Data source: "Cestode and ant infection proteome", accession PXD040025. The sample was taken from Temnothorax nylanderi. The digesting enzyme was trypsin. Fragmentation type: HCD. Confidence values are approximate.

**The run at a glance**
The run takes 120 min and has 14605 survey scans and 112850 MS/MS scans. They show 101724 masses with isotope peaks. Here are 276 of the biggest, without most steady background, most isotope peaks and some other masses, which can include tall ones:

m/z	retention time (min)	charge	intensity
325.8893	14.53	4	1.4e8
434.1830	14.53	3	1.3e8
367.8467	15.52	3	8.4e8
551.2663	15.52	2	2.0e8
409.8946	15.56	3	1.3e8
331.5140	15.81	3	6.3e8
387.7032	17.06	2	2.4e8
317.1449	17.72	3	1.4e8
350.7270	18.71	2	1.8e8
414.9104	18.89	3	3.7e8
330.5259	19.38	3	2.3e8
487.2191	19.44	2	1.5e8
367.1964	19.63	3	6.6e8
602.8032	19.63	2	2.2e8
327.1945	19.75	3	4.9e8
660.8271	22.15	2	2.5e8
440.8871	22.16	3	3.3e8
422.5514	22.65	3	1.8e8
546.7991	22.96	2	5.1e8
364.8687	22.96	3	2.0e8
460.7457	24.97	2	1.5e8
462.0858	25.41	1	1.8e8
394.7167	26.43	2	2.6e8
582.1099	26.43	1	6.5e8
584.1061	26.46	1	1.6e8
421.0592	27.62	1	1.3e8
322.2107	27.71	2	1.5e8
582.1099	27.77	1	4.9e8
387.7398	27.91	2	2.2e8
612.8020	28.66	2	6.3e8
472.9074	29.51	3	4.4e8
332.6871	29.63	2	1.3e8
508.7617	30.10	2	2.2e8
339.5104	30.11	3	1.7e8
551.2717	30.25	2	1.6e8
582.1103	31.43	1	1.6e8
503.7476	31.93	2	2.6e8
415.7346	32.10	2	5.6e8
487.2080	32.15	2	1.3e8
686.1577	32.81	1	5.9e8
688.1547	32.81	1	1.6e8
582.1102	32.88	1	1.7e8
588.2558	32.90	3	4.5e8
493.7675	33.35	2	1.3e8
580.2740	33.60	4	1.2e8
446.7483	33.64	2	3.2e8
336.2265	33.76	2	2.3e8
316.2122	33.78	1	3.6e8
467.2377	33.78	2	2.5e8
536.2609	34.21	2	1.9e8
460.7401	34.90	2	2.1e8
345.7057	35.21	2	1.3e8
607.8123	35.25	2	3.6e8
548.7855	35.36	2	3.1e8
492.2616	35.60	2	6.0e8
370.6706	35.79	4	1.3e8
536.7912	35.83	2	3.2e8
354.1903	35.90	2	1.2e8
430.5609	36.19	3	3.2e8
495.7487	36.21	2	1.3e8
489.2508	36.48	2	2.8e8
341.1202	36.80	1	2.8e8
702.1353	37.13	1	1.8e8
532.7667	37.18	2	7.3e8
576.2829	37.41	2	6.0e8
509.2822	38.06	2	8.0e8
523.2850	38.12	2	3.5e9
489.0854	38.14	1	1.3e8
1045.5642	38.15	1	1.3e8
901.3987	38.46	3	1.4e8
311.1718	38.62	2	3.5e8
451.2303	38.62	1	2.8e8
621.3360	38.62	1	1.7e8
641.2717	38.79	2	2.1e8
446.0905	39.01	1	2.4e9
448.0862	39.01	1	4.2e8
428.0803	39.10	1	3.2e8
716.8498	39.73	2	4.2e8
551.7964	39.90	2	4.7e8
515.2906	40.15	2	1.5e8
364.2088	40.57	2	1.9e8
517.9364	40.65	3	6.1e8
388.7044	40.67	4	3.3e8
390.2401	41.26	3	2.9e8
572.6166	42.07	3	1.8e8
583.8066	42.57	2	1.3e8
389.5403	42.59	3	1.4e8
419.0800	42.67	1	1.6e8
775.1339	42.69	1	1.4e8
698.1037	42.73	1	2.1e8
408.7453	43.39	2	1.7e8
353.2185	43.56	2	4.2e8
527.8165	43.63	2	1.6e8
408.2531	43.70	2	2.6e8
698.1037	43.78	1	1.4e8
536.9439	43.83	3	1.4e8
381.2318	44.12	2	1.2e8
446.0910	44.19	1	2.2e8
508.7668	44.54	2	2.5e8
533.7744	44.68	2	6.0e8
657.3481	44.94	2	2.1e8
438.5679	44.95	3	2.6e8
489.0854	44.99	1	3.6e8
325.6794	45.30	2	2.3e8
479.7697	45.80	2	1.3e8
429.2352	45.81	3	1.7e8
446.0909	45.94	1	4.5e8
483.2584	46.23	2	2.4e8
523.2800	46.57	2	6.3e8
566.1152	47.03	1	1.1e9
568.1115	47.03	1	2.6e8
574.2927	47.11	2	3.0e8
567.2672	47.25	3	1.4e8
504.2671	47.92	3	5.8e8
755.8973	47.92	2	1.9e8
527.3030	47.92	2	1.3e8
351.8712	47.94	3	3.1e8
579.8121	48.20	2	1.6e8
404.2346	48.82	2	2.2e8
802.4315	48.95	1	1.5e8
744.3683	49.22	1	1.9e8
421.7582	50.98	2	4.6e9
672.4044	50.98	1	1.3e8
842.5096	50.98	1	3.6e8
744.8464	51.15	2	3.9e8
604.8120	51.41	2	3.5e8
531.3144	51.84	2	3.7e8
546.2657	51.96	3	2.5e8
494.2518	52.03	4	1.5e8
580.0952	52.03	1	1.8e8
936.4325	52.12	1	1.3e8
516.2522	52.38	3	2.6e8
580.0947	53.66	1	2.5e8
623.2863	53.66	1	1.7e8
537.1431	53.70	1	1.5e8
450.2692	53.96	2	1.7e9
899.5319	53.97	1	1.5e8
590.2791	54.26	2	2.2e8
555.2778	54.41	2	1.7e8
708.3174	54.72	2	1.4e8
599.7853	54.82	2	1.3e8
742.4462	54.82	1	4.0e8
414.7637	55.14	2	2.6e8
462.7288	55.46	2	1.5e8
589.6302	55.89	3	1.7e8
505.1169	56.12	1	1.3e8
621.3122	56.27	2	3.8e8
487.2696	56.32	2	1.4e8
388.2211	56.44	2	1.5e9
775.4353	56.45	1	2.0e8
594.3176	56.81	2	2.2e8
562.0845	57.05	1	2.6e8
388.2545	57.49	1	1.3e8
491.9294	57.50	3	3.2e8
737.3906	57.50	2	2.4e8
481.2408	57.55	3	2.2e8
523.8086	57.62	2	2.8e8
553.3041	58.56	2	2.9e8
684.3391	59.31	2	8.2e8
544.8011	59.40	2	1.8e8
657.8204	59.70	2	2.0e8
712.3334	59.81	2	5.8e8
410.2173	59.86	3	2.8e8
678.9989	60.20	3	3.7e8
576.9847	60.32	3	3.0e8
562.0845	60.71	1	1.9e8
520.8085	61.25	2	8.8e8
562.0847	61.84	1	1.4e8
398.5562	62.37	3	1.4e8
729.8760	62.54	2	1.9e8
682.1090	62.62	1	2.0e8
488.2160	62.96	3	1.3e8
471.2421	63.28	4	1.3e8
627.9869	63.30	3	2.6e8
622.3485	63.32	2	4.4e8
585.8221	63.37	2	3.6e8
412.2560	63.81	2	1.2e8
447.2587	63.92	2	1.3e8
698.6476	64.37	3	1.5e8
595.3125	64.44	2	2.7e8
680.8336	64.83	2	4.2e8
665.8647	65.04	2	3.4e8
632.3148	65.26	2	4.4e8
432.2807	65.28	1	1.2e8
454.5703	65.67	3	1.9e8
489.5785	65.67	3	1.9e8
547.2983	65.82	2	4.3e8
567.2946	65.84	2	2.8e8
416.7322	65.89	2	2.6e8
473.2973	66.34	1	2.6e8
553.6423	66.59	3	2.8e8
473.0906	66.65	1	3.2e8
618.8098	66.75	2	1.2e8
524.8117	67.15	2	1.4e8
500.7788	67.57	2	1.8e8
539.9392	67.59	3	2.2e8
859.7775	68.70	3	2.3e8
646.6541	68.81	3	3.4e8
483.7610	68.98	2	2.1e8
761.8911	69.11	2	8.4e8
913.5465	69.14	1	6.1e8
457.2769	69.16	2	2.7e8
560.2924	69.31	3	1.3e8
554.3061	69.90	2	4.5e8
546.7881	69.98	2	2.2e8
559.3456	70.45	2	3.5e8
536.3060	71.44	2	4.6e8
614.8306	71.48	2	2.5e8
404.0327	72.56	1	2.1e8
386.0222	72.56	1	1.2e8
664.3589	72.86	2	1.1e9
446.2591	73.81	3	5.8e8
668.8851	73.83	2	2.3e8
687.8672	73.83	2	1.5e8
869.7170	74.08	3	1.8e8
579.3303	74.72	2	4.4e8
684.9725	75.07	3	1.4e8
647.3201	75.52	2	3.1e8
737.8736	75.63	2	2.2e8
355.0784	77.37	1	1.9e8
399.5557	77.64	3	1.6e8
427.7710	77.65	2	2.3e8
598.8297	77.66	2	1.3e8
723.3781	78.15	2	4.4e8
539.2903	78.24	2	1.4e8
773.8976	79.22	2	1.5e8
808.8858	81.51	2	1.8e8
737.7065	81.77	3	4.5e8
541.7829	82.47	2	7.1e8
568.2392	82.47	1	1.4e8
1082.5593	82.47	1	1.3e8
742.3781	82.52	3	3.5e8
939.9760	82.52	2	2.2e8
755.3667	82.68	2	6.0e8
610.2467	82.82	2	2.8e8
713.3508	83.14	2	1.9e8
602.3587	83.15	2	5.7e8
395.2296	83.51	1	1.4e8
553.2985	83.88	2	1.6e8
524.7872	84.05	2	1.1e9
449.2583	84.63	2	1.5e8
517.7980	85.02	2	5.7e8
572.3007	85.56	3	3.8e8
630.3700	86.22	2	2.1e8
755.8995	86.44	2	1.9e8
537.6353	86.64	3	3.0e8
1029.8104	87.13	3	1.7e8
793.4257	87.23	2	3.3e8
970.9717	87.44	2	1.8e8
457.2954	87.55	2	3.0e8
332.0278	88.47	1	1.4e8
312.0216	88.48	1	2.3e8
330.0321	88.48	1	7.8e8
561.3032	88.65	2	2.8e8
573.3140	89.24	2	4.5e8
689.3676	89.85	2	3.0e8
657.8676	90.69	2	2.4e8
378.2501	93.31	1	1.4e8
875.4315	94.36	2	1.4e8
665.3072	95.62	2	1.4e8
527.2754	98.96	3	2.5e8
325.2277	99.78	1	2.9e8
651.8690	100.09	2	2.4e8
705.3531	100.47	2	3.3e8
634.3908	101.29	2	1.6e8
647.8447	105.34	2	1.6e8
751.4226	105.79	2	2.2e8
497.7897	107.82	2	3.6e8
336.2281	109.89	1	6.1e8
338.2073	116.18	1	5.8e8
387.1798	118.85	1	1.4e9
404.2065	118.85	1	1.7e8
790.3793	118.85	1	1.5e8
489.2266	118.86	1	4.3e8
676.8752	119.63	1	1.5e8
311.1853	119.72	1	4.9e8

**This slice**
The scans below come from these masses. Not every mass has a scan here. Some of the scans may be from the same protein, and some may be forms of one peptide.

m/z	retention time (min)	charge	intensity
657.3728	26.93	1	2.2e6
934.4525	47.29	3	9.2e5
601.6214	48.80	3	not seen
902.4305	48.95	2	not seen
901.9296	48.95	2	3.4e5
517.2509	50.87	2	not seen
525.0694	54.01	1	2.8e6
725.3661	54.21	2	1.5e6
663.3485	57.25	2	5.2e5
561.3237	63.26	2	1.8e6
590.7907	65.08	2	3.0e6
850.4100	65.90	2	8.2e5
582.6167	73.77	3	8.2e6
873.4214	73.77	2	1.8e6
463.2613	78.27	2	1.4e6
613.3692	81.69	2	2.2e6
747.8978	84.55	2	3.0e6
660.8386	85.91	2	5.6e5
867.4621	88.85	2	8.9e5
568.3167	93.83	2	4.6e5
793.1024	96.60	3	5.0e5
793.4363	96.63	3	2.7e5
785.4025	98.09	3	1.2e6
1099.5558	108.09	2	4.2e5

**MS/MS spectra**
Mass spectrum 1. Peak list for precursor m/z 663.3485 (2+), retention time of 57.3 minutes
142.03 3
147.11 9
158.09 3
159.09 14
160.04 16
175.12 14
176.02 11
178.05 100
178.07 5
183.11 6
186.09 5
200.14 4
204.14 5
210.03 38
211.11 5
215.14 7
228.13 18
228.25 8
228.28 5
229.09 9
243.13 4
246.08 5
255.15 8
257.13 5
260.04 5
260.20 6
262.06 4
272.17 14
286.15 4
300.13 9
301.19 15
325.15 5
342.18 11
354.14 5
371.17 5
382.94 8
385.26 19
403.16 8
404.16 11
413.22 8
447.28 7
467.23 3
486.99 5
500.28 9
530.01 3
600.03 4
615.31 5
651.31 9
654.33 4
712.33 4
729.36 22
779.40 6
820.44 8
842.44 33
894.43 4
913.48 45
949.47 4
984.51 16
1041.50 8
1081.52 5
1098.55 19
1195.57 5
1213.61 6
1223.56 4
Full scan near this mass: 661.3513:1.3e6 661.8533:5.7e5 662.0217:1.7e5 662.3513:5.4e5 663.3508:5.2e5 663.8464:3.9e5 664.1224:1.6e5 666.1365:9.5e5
Matched peaks: y1-NH3 at 158.09, y1 at 175.12, int. NA at 186.09, a2 at 200.14, b2-NH3 at 211.11, b2 at 228.13, int. NN at 229.09, y2-NH3 at 255.15, int. NAA at 257.13, y2 at 272.17, int. NNA at 300.13, b3-NH3 at 325.15, b3 at 342.18, int. NNAA at 371.17, y3 at 385.26, b4 at 413.22, b5-NH3 at 467.23, y4 at 500.28, y5 at 615.31, y6-NH3 at 712.33, y6 at 729.36, y7 at 842.44, y8 at 913.48, y9 at 984.51, y10-NH3 at 1081.52, y10 at 1098.55, y11-NH3 at 1195.57
Proposed peptide: INNAALNDDLPR
Estimated confidence: firm
From: a variant or close relative of Fatty acid synthase (DBV15_06603, A0A4S2KL25, Temnothorax longispinosus)

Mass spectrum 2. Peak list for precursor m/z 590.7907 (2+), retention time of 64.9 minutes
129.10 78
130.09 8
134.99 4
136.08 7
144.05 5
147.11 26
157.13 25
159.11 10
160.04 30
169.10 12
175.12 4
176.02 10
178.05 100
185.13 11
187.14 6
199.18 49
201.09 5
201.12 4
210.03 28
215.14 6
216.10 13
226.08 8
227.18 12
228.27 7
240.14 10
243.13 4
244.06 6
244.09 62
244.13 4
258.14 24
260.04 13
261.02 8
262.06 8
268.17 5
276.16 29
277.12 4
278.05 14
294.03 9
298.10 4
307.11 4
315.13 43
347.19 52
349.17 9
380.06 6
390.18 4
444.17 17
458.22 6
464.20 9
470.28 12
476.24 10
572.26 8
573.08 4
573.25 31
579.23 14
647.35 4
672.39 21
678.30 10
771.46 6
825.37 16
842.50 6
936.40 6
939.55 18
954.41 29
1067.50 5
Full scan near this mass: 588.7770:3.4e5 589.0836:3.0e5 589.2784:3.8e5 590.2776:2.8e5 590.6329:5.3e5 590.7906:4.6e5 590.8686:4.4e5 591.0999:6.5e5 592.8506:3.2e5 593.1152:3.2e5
Matched peaks: y1-H2O at 129.10, y1-NH3 at 130.09, y1 at 147.11, a2 at 199.18, b2 at 227.18, y2-H2O at 244.13, y3 at 349.17, y4 at 464.20, y5 at 579.23, y6 at 678.30, y7 at 825.37, y8-H2O at 936.40, y8 at 954.41, y9 at 1067.50
Proposed peptide: IIEFVDDSDK
Estimated confidence: firm
From: a variant or close relative of Fatty acid synthase (DBV15_06603, A0A4S2KL25, Temnothorax longispinosus)

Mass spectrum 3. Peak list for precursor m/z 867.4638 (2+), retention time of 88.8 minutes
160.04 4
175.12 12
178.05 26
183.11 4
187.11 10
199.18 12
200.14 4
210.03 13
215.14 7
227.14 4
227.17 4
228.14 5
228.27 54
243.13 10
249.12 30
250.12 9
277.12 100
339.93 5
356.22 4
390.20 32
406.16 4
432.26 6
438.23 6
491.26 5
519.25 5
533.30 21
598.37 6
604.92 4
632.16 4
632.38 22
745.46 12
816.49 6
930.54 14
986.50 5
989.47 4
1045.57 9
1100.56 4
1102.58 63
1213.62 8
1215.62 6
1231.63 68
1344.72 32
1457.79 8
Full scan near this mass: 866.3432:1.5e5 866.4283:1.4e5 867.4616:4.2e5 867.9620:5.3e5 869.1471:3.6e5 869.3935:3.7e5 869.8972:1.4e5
Matched peaks: y1 at 175.12, int. II-CO at 199.18, int. EI-CO at 215.14, int. II at 227.17, int. EI at 243.13, a2 at 249.12, b2 at 277.12, int. EII at 356.22, b3 at 390.20, y4 at 432.26, y5 at 533.30, y6 at 632.38, y7 at 745.46, y8 at 816.49, y9 at 930.54, b9 at 989.47, y10 at 1045.57, y11 at 1102.58, y12-H2O at 1213.62, y12 at 1231.63, y13 at 1344.72, y14 at 1457.79
Proposed peptide: FEIIEGDNAIVTGTVR
Estimated confidence: good
From: a variant or close relative of Fatty acid synthase (DBV15_06603, A0A4S2KL25, Temnothorax longispinosus)

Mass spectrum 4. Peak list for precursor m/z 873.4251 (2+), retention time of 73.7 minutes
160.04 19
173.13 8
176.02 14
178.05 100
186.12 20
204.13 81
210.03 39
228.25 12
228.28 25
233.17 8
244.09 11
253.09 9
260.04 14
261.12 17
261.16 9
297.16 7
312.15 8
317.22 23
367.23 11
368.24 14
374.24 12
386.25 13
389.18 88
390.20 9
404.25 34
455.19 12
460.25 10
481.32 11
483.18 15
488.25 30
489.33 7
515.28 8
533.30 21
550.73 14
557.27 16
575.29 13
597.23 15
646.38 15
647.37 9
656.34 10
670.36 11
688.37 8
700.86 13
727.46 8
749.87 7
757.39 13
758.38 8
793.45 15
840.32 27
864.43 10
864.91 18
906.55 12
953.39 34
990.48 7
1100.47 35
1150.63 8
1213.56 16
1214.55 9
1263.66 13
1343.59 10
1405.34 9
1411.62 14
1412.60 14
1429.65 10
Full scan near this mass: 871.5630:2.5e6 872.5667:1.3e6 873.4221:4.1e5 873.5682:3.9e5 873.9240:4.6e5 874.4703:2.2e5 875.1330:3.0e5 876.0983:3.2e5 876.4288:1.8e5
Matched peaks: y2-H2O at 186.12, y2 at 204.13, int. IF-CO at 233.17, int. NE at 244.09, int. DH at 253.09, int. IF at 261.16, y3 at 317.22, int. EIF at 390.20, y4 at 404.25, a4 at 455.19, b4 at 483.18, y5-H2O at 515.28, y5 at 533.30, b9++ at 550.73, b5 at 597.23, y6 at 646.38, y12++ at 700.86, y13-NH3++ at 749.87, y13++ at 758.38, y7 at 793.45, b7 at 840.32, prec-H2O++ at 864.43, prec-NH3++ at 864.91, b8 at 953.39, b9 at 1100.47, b10 at 1213.56, y11 at 1263.66, b12-H2O at 1411.62, b12-NH3 at 1412.60
Proposed peptide: TEDHNNEIFLESIGK
Estimated confidence: firm
From: a variant or close relative of Fatty acid synthase (DBV15_06603, A0A4S2KL25, Temnothorax longispinosus)

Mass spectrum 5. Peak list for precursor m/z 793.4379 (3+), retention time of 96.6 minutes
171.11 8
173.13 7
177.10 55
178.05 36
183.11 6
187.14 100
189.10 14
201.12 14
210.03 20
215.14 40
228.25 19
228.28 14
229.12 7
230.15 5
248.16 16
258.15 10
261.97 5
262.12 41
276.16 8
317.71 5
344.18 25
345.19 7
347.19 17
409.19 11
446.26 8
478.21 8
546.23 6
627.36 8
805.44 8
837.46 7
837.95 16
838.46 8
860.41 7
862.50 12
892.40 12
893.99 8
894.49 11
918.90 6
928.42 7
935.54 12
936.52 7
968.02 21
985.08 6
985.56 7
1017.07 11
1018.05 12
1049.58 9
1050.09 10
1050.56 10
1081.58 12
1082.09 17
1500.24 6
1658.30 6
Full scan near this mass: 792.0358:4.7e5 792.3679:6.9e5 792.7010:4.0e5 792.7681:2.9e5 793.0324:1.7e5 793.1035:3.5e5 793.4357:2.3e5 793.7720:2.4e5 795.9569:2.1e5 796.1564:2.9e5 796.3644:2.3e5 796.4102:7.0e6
Matched peaks: a2 at 187.14, b2 at 215.14, y2-H2O at 258.15, y2 at 276.16, b3 at 344.18, y3 at 347.19, y4 at 446.26, y15++ at 837.46, y16++ at 893.99, y16++ 13C at 894.49, y18++ at 1017.07, y19-CH4SO++ at 1049.58, y19++ at 1081.58
Proposed peptide: TLEVFLLQDRPVVSSM[+15.9949]VVAEK picked at isotope +2
Estimated confidence: good
From: a variant or close relative of Fatty acid synthase (DBV15_06603, A0A4S2KL25, Temnothorax longispinosus)

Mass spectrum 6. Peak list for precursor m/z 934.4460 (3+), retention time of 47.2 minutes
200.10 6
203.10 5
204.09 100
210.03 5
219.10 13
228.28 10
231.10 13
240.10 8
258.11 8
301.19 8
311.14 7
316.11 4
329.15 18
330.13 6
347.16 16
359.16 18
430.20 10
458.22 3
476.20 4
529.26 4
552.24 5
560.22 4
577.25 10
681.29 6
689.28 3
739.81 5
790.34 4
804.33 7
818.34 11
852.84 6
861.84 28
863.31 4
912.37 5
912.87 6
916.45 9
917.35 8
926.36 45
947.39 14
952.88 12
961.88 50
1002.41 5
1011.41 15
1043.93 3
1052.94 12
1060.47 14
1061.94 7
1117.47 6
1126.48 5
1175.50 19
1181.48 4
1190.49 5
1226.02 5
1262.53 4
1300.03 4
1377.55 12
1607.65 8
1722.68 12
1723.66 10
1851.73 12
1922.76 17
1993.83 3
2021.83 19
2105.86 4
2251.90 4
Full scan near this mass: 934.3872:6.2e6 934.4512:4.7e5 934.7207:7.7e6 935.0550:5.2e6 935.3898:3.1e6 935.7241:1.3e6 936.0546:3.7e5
Matched peaks: no ion series assigned
Proposed peptide: ISANLAEC[+57.0215]IDDEEEM[+15.9949]KDIYKELR picked at isotope +1
Estimated confidence: tentative
From: a variant or close relative of Fatty acid synthase (DBV15_06603, A0A4S2KL25, Temnothorax longispinosus), if the peptide is right

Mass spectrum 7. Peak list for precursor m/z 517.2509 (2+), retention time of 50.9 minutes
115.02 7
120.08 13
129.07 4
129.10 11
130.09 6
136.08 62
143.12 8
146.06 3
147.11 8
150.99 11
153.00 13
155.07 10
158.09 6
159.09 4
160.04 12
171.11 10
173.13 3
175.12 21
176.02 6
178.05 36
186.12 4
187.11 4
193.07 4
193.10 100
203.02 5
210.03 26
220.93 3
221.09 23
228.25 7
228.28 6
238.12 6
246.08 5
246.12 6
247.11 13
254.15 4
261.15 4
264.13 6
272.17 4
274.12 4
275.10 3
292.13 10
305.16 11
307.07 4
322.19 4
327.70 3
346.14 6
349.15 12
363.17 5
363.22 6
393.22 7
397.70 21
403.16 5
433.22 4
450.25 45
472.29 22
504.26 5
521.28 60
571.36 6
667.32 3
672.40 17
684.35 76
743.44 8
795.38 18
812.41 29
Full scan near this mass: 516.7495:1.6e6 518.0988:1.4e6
Matched peaks: imm F at 120.08, int. AG at 129.07, imm Y at 136.08, y1-NH3 at 158.09, y1 at 175.12, a2 at 193.10, b2 at 221.09, y5++ at 261.15, int. YQ-CO at 264.13, int. YQ at 292.13, y2-NH3 at 305.16, y2 at 322.19, b3 at 349.15, int. QYA at 363.17, y3 at 393.22, y4-NH3 at 433.22, y4 at 450.25, y5-NH3 at 504.26, y5 at 521.28, y6-NH3 at 667.32, y6 at 684.35, y7-NH3 at 795.38, y7 at 812.41
Proposed peptide: GYQYAGAFR picked at isotope +1
Estimated confidence: firm
From: a variant or close relative of Fatty acid synthase (DBV15_06603, A0A4S2KL25, Temnothorax longispinosus)

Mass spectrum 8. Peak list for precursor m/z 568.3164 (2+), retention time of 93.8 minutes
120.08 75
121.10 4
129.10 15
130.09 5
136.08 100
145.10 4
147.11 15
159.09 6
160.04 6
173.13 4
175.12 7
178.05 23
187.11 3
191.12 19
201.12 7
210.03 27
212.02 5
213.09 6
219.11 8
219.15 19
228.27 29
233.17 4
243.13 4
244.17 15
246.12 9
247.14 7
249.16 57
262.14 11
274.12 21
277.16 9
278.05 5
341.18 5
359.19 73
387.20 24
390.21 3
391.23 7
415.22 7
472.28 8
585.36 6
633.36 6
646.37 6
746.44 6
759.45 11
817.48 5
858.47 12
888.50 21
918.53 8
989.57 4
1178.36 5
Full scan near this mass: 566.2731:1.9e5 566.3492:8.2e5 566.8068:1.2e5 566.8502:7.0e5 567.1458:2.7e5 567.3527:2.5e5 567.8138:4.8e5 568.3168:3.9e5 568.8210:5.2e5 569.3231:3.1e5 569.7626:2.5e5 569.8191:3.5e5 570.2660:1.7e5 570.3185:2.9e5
Matched peaks: y1-H2O at 129.10, y1-NH3 at 130.09, imm Y at 136.08, y1 at 147.11, imm W at 159.09, int. LS-CO at 173.13, int. LS at 201.12, int. PD at 213.09, int. SW-CO at 246.12, a2 at 249.16, y2 at 262.14, int. SW at 274.12, b2 at 277.16, y3-H2O at 341.18, y3 at 359.19, int. LSW at 387.20, y4 at 472.28, y7 at 858.47
Proposed peptide: YLSWIIPDK picked at isotope +1
Estimated confidence: firm
From: a variant or close relative of Fatty acid synthase (DBV15_06603, A0A4S2KL25, Temnothorax longispinosus)

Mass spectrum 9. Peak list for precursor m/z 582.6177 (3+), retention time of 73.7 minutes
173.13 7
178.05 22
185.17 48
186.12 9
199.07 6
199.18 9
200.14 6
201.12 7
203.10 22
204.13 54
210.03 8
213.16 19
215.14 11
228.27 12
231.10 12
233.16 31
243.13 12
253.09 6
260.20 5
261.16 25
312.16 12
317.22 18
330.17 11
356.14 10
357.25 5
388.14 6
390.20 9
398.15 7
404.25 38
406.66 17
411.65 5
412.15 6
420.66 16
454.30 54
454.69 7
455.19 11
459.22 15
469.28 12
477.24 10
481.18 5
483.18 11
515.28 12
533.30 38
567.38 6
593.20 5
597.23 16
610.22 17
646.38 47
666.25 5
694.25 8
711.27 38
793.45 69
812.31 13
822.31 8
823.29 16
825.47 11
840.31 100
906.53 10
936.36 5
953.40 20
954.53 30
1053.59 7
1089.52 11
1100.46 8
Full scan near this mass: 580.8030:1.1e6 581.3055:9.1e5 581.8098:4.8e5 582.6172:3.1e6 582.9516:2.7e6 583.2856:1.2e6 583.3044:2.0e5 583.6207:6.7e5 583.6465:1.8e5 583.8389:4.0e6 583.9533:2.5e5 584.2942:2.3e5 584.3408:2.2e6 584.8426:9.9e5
The same neutral mass as scan 4, in a different charge state and at about the same time. The peaks in common include that scan's b8, b9, y2, y3, y4, y5, y6 and y7.
Matched peaks: int. SI-CO at 173.13, y2-H2O at 186.12, int. SI at 201.12, a2 at 203.10, y2 at 204.13, int. EI-CO at 215.14, b2 at 231.10, int. IF-CO at 233.16, int. EI at 243.13, int. DH at 253.09, int. IF at 261.16, int. LES-H2O at 312.16, y3 at 317.22, int. LES at 330.17, b6++ at 356.14, int. EIF at 390.20, y4 at 404.25, b7-H2O++ at 411.65, b7-NH3++ at 412.15, b7++ at 420.66, a4 at 455.19, int. FLES at 477.24, int. DHNN at 481.18, b4 at 483.18, y5-H2O at 515.28, y5 at 533.30, b5 at 597.23, y6 at 646.38, b6-NH3 at 694.25, b6 at 711.27, y7 at 793.45, a7 at 812.31, b7-NH3 at 823.29, b7 at 840.31, y8 at 906.53, b8 at 953.40, b9 at 1100.46
Proposed peptide: TEDHNNEIFLESIGK
Estimated confidence: firm
From: a variant or close relative of Fatty acid synthase (DBV15_06603, A0A4S2KL25, Temnothorax longispinosus)

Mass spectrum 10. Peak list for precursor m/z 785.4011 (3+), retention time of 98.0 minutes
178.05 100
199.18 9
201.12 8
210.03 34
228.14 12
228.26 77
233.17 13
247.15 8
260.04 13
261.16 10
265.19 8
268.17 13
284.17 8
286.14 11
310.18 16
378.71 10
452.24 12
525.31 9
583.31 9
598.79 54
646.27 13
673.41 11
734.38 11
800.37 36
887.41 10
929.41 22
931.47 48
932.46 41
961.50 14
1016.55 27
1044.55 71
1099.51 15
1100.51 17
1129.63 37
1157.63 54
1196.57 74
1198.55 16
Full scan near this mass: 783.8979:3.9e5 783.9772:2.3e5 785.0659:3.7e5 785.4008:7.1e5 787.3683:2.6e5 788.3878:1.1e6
Matched peaks: a2 at 201.12, int. NI at 228.14, int. IF-CO at 233.17, int. IF at 261.16, int. LPG at 268.17, y2 at 310.18, y5 at 583.31, y11++ at 598.79, y7 at 800.37, y8 at 929.41, b8 at 931.47, a9 at 1016.55, b9 at 1044.55, y10 at 1099.51, y10 13C at 1100.51, a10 at 1129.63, b10 at 1157.63, y11 at 1196.57
Proposed peptide: EVDRGNIFLLPGIEGC[+57.0215]SSVYK picked at isotope +1
Estimated confidence: good
From: a variant or close relative of Fatty acid synthase (DBV15_06603, A0A4S2KL25, Temnothorax longispinosus)

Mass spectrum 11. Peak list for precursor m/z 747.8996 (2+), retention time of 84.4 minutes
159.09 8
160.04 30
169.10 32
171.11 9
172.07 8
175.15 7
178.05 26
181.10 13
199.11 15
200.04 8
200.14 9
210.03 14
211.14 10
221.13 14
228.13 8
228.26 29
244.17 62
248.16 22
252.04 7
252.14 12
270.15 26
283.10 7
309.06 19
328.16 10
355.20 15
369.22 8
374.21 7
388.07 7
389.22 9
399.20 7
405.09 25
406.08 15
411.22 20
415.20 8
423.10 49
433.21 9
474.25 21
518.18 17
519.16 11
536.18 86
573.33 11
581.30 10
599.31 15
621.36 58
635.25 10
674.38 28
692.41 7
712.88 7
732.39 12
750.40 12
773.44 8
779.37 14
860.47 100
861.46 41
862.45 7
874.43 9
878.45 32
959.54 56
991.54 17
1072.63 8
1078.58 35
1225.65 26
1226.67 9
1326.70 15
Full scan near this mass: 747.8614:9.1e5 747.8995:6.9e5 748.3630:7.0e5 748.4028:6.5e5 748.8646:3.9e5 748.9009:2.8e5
Matched peaks: b2 at 169.10, y2 at 248.16, b3-H2O at 252.14, b3 at 270.15, int. PLY at 374.21, b4-H2O at 399.20, y3 at 411.22, int. PTFS at 433.21, y5 at 621.36, y6-H2O at 732.39, y6 at 750.40, b8 at 874.43, y8 at 991.54, y9 at 1078.58, y10 at 1225.65, y11 at 1326.70
Proposed peptide: APTFSLQEPLYTK
Estimated confidence: firm
From: a variant or close relative of Fatty acid synthase (DBV15_06603, A0A4S2KL25, Temnothorax longispinosus)

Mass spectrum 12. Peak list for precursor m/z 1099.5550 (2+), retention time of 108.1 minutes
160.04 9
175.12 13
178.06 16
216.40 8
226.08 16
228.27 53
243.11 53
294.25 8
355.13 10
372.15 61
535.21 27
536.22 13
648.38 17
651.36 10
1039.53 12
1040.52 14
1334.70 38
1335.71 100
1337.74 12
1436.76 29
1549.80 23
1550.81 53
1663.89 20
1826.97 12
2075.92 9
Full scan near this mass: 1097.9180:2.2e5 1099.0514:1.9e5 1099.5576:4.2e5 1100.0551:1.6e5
Matched peaks: y1 at 175.12, b2-NH3 at 226.08, b2 at 243.11, b3-NH3 at 355.13, b3 at 372.15, b4 at 535.21, y5 at 648.38, y8 at 1039.53, y11 at 1334.70, y11 13C at 1335.71, y13 at 1549.80, y13 13C at 1550.81
Proposed peptide: NQEYINTPVVFEDVNFIR picked at isotope +1
Estimated confidence: good
From: a variant or close relative of Fatty acid synthase (DBV15_06603, A0A4S2KL25, Temnothorax longispinosus)

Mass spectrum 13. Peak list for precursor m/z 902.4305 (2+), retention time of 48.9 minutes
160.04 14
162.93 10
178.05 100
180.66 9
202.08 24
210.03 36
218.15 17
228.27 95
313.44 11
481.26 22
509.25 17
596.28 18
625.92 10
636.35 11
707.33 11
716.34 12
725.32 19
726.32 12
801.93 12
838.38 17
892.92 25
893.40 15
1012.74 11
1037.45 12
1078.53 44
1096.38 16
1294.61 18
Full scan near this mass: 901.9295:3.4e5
Matched peaks: b2 at 202.08, y2 at 218.15, b5 at 509.25, b6 at 596.28, y13-H2O++ at 707.33, y13++ at 716.34, b7 at 725.32, prec-H2O++ at 892.92, b9 at 893.40, b11 at 1037.45, y10 at 1078.53, y12 at 1294.61
Proposed peptide: SNLGHSEPASGFC[+57.0215]QIAK picked at isotope +1
Estimated confidence: firm
From: a variant or close relative of Fatty acid synthase (DBV15_06603, A0A4S2KL25, Temnothorax longispinosus)

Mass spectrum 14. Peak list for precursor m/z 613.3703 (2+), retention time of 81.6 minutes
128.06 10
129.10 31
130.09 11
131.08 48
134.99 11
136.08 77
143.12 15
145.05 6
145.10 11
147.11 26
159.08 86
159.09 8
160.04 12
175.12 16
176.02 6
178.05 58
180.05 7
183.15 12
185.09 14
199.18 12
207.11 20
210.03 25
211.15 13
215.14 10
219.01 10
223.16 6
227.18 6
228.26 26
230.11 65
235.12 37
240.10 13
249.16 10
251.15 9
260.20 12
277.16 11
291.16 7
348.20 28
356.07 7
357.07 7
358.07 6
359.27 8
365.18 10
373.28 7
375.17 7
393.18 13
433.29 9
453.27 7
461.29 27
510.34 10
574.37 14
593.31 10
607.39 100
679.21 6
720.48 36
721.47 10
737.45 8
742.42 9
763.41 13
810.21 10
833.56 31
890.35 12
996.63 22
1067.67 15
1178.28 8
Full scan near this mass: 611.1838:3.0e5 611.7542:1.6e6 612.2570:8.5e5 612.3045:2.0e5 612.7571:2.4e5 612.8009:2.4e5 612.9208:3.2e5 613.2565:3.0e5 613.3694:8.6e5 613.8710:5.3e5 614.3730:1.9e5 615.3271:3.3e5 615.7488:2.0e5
Matched peaks: y1-H2O at 129.10, y1-NH3 at 130.09, a2 at 131.08, imm Y at 136.08, y1 at 147.11, b2 at 159.08, int. LP-CO at 183.15, int. LL-CO at 199.18, int. LP at 211.15, int. HL-CO at 223.16, int. LL at 227.18, b3 at 230.11, int. PH at 235.12, int. YL-CO at 249.16, int. HL at 251.15, y2 at 260.20, int. YL at 277.16, int. LPH at 348.20, a4 at 365.18, y3 at 373.28, b4-H2O at 375.17, b4 at 393.18, y4 at 510.34, y5 at 607.39, y6 at 720.48, y7 at 833.56, y8 at 996.63, y9 at 1067.67
Proposed peptide: SAAYLLPHLLK
Estimated confidence: tentative
Other contenders: SAAYLLPHILK (tentative)
From: a variant or close relative of Fatty acid synthase (DBV15_06603, A0A4S2KL25, Temnothorax longispinosus)

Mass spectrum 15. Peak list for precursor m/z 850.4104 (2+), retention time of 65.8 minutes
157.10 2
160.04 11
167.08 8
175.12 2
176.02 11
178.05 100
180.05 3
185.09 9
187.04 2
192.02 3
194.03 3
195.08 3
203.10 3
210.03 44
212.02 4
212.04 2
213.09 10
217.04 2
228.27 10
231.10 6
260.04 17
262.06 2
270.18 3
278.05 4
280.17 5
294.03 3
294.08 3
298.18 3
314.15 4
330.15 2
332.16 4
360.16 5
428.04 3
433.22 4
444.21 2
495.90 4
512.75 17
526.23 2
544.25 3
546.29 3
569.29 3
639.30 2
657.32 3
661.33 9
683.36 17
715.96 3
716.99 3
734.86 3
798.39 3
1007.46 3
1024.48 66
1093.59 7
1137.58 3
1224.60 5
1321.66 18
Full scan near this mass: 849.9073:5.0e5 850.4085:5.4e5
Matched peaks: y1 at 175.12, a2 at 203.10, b2-H2O at 213.09, b2 at 231.10, int. PSI-H2O at 280.17, int. PSI at 298.18, int. FPS-H2O at 314.15, int. FPS at 332.16, b3-H2O at 360.16, y4 at 433.22, y9++ at 512.75, b5-H2O at 544.25, y5 at 546.29, y10++ at 569.29, int. PSIPED at 639.30, b6-H2O at 657.32, y12++ at 661.33, y6 at 683.36, y13++ at 734.86, y7 at 798.39, y9-NH3 at 1007.46, y9 at 1024.48, y10 at 1137.58, y11 at 1224.60, y12 at 1321.66
Proposed peptide: ETFPSIPEDHIGNSR picked at isotope +1
Estimated confidence: firm
From: a variant or close relative of Fatty acid synthase (DBV15_06603, A0A4S2KL25, Temnothorax longispinosus)

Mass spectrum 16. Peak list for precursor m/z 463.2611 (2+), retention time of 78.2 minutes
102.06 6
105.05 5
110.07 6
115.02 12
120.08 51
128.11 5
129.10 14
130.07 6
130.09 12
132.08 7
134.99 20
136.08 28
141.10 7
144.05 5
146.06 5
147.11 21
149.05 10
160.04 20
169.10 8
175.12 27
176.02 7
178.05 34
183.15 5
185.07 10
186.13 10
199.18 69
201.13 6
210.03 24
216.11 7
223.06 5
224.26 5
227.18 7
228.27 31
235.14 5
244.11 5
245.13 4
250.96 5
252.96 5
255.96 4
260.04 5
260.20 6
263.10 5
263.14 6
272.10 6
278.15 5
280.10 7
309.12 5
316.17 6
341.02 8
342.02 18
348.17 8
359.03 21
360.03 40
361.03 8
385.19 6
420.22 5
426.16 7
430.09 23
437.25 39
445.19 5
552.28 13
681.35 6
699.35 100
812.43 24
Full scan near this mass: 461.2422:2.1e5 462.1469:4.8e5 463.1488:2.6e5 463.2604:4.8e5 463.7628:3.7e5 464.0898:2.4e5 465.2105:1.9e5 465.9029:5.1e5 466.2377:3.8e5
Matched peaks: imm F at 120.08, imm Y at 136.08, y1 at 175.12, a2 at 199.18, b2 at 227.18, int. YV-CO at 235.14, int. FD at 263.10, int. YV at 263.14, y3-NH3 at 420.22, int. FDY at 426.16, y3 at 437.25, y4 at 552.28, y5 at 699.35, y6 at 812.43
Proposed peptide: IIFDYVR
Estimated confidence: good
From: a variant or close relative of Fatty acid synthase (DBV15_06603, A0A4S2KL25, Temnothorax longispinosus)

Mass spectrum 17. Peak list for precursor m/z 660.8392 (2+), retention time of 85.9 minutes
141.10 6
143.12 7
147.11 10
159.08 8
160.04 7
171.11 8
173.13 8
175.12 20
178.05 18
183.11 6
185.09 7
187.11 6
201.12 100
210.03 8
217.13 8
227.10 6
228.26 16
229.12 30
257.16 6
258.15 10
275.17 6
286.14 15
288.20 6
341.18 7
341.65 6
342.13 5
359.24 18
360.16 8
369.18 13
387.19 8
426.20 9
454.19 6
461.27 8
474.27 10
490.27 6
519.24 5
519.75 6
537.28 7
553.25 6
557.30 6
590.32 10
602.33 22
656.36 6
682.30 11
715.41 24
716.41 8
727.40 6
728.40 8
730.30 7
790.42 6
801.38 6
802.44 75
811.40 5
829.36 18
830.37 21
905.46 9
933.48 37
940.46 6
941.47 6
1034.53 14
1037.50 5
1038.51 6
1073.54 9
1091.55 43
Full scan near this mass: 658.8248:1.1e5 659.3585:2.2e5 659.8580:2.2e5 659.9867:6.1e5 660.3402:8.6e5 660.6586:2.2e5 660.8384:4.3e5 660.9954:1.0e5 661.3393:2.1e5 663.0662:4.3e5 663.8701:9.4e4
Matched peaks: int. LG-CO at 143.12, int. GT at 159.08, int. LG at 171.11, y1 at 175.12, a2 at 201.12, b2 at 229.12, a3 at 258.15, b3 at 286.14, y2 at 288.20, y3 at 359.24, b4-H2O at 369.18, b4 at 387.19, y4 at 474.27, y10-H2O++ at 537.28, y5 at 602.33, y6 at 715.41, y7 at 802.44, y8 at 933.48, y9 at 1034.53, y10-H2O at 1073.54, y10 at 1091.55
Proposed peptide: DLGTMSLQDAIR picked at isotope +1
Estimated confidence: firm
From: a variant or close relative of Fatty acid synthase (DBV15_06603, A0A4S2KL25, Temnothorax longispinosus)

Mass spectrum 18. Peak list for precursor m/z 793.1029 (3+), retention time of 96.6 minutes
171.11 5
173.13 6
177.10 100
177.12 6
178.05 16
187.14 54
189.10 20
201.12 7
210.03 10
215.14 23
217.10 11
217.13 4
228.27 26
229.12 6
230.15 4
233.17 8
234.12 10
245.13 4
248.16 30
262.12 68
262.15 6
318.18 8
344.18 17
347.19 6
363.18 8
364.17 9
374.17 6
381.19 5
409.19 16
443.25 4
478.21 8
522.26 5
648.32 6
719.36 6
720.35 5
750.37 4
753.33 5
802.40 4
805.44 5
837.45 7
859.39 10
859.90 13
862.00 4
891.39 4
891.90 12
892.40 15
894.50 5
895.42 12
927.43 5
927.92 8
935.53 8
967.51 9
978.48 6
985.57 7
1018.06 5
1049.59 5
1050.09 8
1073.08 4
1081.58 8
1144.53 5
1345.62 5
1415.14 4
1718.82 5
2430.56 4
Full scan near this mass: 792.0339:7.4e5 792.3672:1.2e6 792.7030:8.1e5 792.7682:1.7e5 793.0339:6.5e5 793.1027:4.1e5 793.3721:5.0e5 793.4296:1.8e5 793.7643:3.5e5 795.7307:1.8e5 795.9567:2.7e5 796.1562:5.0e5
Matched peaks: a2 at 187.14, b2 at 215.14, b3 at 344.18, y3 at 347.19, b4 at 443.25, y15++ at 837.45, y17-CH4SO++ at 935.53, y17++ at 967.51, y19-CH4SO++ at 1049.59, y19-CH4SO++ 13C at 1050.09, y19-NH3++ at 1073.08, y19++ at 1081.58
Proposed peptide: TLEVFLLQDRPVVSSM[+15.9949]VVAEK picked at isotope +1
Estimated confidence: fair
From: a variant or close relative of Fatty acid synthase (DBV15_06603, A0A4S2KL25, Temnothorax longispinosus), if the peptide is right

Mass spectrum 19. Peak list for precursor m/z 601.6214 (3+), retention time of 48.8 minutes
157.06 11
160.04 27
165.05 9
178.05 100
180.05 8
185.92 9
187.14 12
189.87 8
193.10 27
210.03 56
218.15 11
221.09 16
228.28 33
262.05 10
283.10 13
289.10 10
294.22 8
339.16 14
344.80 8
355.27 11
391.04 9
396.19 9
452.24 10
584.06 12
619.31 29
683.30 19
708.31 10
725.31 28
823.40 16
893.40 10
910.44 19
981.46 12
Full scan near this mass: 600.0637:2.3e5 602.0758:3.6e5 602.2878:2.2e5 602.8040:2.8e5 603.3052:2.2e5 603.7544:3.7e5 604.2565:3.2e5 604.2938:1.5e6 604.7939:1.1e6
Matched peaks: y2 at 218.15, y5 at 619.31, b7 at 725.31, y7 at 823.40, b9 at 893.40, y8 at 910.44, y9 at 981.46
Proposed peptide: SNLGHSEPASGFC[+57.0215]QIAK
Estimated confidence: good
From: a variant or close relative of Fatty acid synthase (DBV15_06603, A0A4S2KL25, Temnothorax longispinosus)

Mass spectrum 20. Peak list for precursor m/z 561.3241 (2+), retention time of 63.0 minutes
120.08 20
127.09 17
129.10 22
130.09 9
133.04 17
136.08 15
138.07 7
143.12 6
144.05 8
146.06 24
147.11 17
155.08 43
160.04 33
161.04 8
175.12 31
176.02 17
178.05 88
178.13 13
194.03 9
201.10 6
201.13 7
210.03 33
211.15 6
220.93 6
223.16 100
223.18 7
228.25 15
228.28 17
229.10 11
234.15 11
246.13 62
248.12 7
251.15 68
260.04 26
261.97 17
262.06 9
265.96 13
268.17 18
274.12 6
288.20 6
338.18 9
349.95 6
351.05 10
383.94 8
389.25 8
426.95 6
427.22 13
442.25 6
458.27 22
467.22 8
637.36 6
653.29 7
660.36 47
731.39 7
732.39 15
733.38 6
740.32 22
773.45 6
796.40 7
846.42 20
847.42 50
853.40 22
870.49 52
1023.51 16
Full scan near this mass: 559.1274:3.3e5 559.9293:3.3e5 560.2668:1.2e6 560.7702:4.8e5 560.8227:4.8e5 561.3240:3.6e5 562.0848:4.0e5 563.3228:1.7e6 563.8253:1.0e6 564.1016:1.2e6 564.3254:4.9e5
Matched peaks: y1-H2O at 129.10, y1-NH3 at 130.09, y1 at 147.11, a2 at 223.16, y2 at 234.15, b2 at 251.15, int. PSLE at 427.22, int. PLPSLE at 637.36, y6 at 660.36, y7 at 773.45, y8 at 870.49
Proposed peptide: HLPLPSLESK picked at isotope +1
Estimated confidence: firm
From: a variant or close relative of Fatty acid synthase (DBV15_06603, A0A4S2KL25, Temnothorax longispinosus)

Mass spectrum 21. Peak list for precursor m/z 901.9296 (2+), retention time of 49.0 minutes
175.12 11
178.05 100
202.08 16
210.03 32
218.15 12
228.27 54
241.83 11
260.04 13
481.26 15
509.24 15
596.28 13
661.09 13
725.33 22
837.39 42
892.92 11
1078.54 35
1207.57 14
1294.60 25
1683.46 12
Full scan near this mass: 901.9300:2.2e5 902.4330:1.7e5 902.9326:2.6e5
Matched peaks: b2 at 202.08, y2 at 218.15, b5 at 509.24, b6 at 596.28, b7 at 725.33, prec-H2O++ at 892.92, y10 at 1078.54, y11 at 1207.57, y12 at 1294.60
Proposed peptide: SNLGHSEPASGFC[+57.0215]QIAK
Estimated confidence: good
From: a variant or close relative of Fatty acid synthase (DBV15_06603, A0A4S2KL25, Temnothorax longispinosus)

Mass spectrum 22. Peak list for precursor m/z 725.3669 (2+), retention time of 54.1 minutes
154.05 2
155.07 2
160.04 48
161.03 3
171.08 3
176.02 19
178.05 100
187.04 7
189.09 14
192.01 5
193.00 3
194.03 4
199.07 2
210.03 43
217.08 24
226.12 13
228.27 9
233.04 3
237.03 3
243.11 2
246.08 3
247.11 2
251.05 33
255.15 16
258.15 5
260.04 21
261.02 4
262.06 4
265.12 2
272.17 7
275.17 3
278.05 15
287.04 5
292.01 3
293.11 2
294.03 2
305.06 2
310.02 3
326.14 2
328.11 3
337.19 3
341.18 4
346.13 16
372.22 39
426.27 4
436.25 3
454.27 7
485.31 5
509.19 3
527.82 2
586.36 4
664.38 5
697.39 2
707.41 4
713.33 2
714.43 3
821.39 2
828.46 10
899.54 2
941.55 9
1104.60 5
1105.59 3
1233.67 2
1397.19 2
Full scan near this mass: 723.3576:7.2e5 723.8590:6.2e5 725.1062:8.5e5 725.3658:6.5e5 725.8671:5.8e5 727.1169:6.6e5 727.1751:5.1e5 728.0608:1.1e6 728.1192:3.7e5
Matched peaks: a2 at 189.09, b2-H2O at 199.07, b2 at 217.08, y2-NH3 at 258.15, y2 at 275.17, b3-H2O at 328.11, b3 at 346.13, y3 at 372.22, y4 at 485.31, b4 at 509.19, y5 at 586.36, y6-NH3 at 697.39, y7 at 828.46, y8 at 941.55, y9 at 1104.60
Proposed peptide: SEEYLNQTLPQK
Estimated confidence: firm
From: a variant or close relative of Fatty acid synthase (DBV15_06603, A0A4S2KL25, Temnothorax longispinosus)

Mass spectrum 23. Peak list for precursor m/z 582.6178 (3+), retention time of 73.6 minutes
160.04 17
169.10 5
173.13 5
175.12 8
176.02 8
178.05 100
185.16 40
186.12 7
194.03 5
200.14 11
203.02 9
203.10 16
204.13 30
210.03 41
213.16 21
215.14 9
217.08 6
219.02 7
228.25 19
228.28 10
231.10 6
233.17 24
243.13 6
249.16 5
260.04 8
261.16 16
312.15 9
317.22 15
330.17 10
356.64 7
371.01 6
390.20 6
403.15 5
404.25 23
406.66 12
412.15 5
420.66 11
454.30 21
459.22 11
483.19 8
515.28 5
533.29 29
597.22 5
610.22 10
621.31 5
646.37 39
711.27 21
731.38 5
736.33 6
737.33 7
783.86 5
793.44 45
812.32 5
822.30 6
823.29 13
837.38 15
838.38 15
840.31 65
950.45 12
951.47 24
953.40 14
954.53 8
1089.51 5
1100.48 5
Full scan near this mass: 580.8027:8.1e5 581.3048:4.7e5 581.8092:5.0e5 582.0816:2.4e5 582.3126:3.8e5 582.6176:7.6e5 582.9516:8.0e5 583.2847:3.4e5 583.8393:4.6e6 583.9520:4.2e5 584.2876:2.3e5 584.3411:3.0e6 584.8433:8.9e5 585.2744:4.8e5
The same precursor as scan 9 and at about the same time. Recurring here: that scan's b8, b9, y2, y3, y4, y5, y6 and y7.
Matched peaks: y2-H2O at 186.12, a2 at 203.10, y2 at 204.13, b2 at 231.10, int. LES-H2O at 312.15, y3 at 317.22, int. LES at 330.17, int. EIF at 390.20, y4 at 404.25, b7-NH3++ at 412.15, b7++ at 420.66, b4 at 483.19, y5-H2O at 515.28, y5 at 533.29, b5 at 597.22, y6 at 646.37, b6 at 711.27, y7 at 793.44, a7 at 812.32, b7-H2O at 822.30, b7-NH3 at 823.29, b7 at 840.31, b8 at 953.40, b9 at 1100.48
Proposed peptide: TEDHNNEIFLESIGK
Estimated confidence: firm
From: a variant or close relative of Fatty acid synthase (DBV15_06603, A0A4S2KL25, Temnothorax longispinosus)

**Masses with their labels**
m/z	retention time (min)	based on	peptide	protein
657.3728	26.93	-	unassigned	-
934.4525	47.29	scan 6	ISANLAEC[+57.0215]IDDEEEM[+15.9949]KDIYKELR picked at isotope +1 (uncertain)	a variant or close relative of Fatty acid synthase (A0A4S2KL25), if the peptide is right
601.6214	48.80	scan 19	SNLGHSEPASGFC[+57.0215]QIAK	a variant or close relative of Fatty acid synthase (A0A4S2KL25)
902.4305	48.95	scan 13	SNLGHSEPASGFC[+57.0215]QIAK picked at isotope +1	a variant or close relative of Fatty acid synthase (A0A4S2KL25)
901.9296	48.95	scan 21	SNLGHSEPASGFC[+57.0215]QIAK	a variant or close relative of Fatty acid synthase (A0A4S2KL25)
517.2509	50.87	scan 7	GYQYAGAFR picked at isotope +1	a variant or close relative of Fatty acid synthase (A0A4S2KL25)
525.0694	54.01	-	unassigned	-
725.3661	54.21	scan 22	SEEYLNQTLPQK	a variant or close relative of Fatty acid synthase (A0A4S2KL25)
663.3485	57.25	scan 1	INNAALNDDLPR	a variant or close relative of Fatty acid synthase (A0A4S2KL25)
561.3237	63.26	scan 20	HLPLPSLESK picked at isotope +1	a variant or close relative of Fatty acid synthase (A0A4S2KL25)
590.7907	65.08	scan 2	IIEFVDDSDK	a variant or close relative of Fatty acid synthase (A0A4S2KL25)
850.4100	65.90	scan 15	ETFPSIPEDHIGNSR picked at isotope +1	a variant or close relative of Fatty acid synthase (A0A4S2KL25)
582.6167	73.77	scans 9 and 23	TEDHNNEIFLESIGK	a variant or close relative of Fatty acid synthase (A0A4S2KL25)
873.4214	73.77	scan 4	TEDHNNEIFLESIGK	a variant or close relative of Fatty acid synthase (A0A4S2KL25)
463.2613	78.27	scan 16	IIFDYVR	a variant or close relative of Fatty acid synthase (A0A4S2KL25)
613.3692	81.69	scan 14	SAAYLLPHLLK (I or L uncertain)	a variant or close relative of Fatty acid synthase (A0A4S2KL25)
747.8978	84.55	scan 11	APTFSLQEPLYTK	a variant or close relative of Fatty acid synthase (A0A4S2KL25)
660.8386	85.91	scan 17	DLGTMSLQDAIR picked at isotope +1	a variant or close relative of Fatty acid synthase (A0A4S2KL25)
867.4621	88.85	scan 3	FEIIEGDNAIVTGTVR	a variant or close relative of Fatty acid synthase (A0A4S2KL25)
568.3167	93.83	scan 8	YLSWIIPDK picked at isotope +1	a variant or close relative of Fatty acid synthase (A0A4S2KL25)
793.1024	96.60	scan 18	TLEVFLLQDRPVVSSM[+15.9949]VVAEK picked at isotope +1 (uncertain)	a variant or close relative of Fatty acid synthase (A0A4S2KL25), if the peptide is right
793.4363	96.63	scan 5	TLEVFLLQDRPVVSSM[+15.9949]VVAEK picked at isotope +2	a variant or close relative of Fatty acid synthase (A0A4S2KL25)
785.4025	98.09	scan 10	EVDRGNIFLLPGIEGC[+57.0215]SSVYK picked at isotope +1	a variant or close relative of Fatty acid synthase (A0A4S2KL25)
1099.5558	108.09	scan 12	NQEYINTPVVFEDVNFIR picked at isotope +1	a variant or close relative of Fatty acid synthase (A0A4S2KL25)

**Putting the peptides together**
- Scans 1, 2, 3, 4, 5, 7, 8, 9, 10, 11, 12, 13, 14, 15, 16, 17, 19, 20, 21, 22 and 23: 17 peptides of Fatty acid synthase (DBV15_06603, A0A4S2KL25, Temnothorax longispinosus) or of its close relatives. Scans 6 and 18 may belong here too.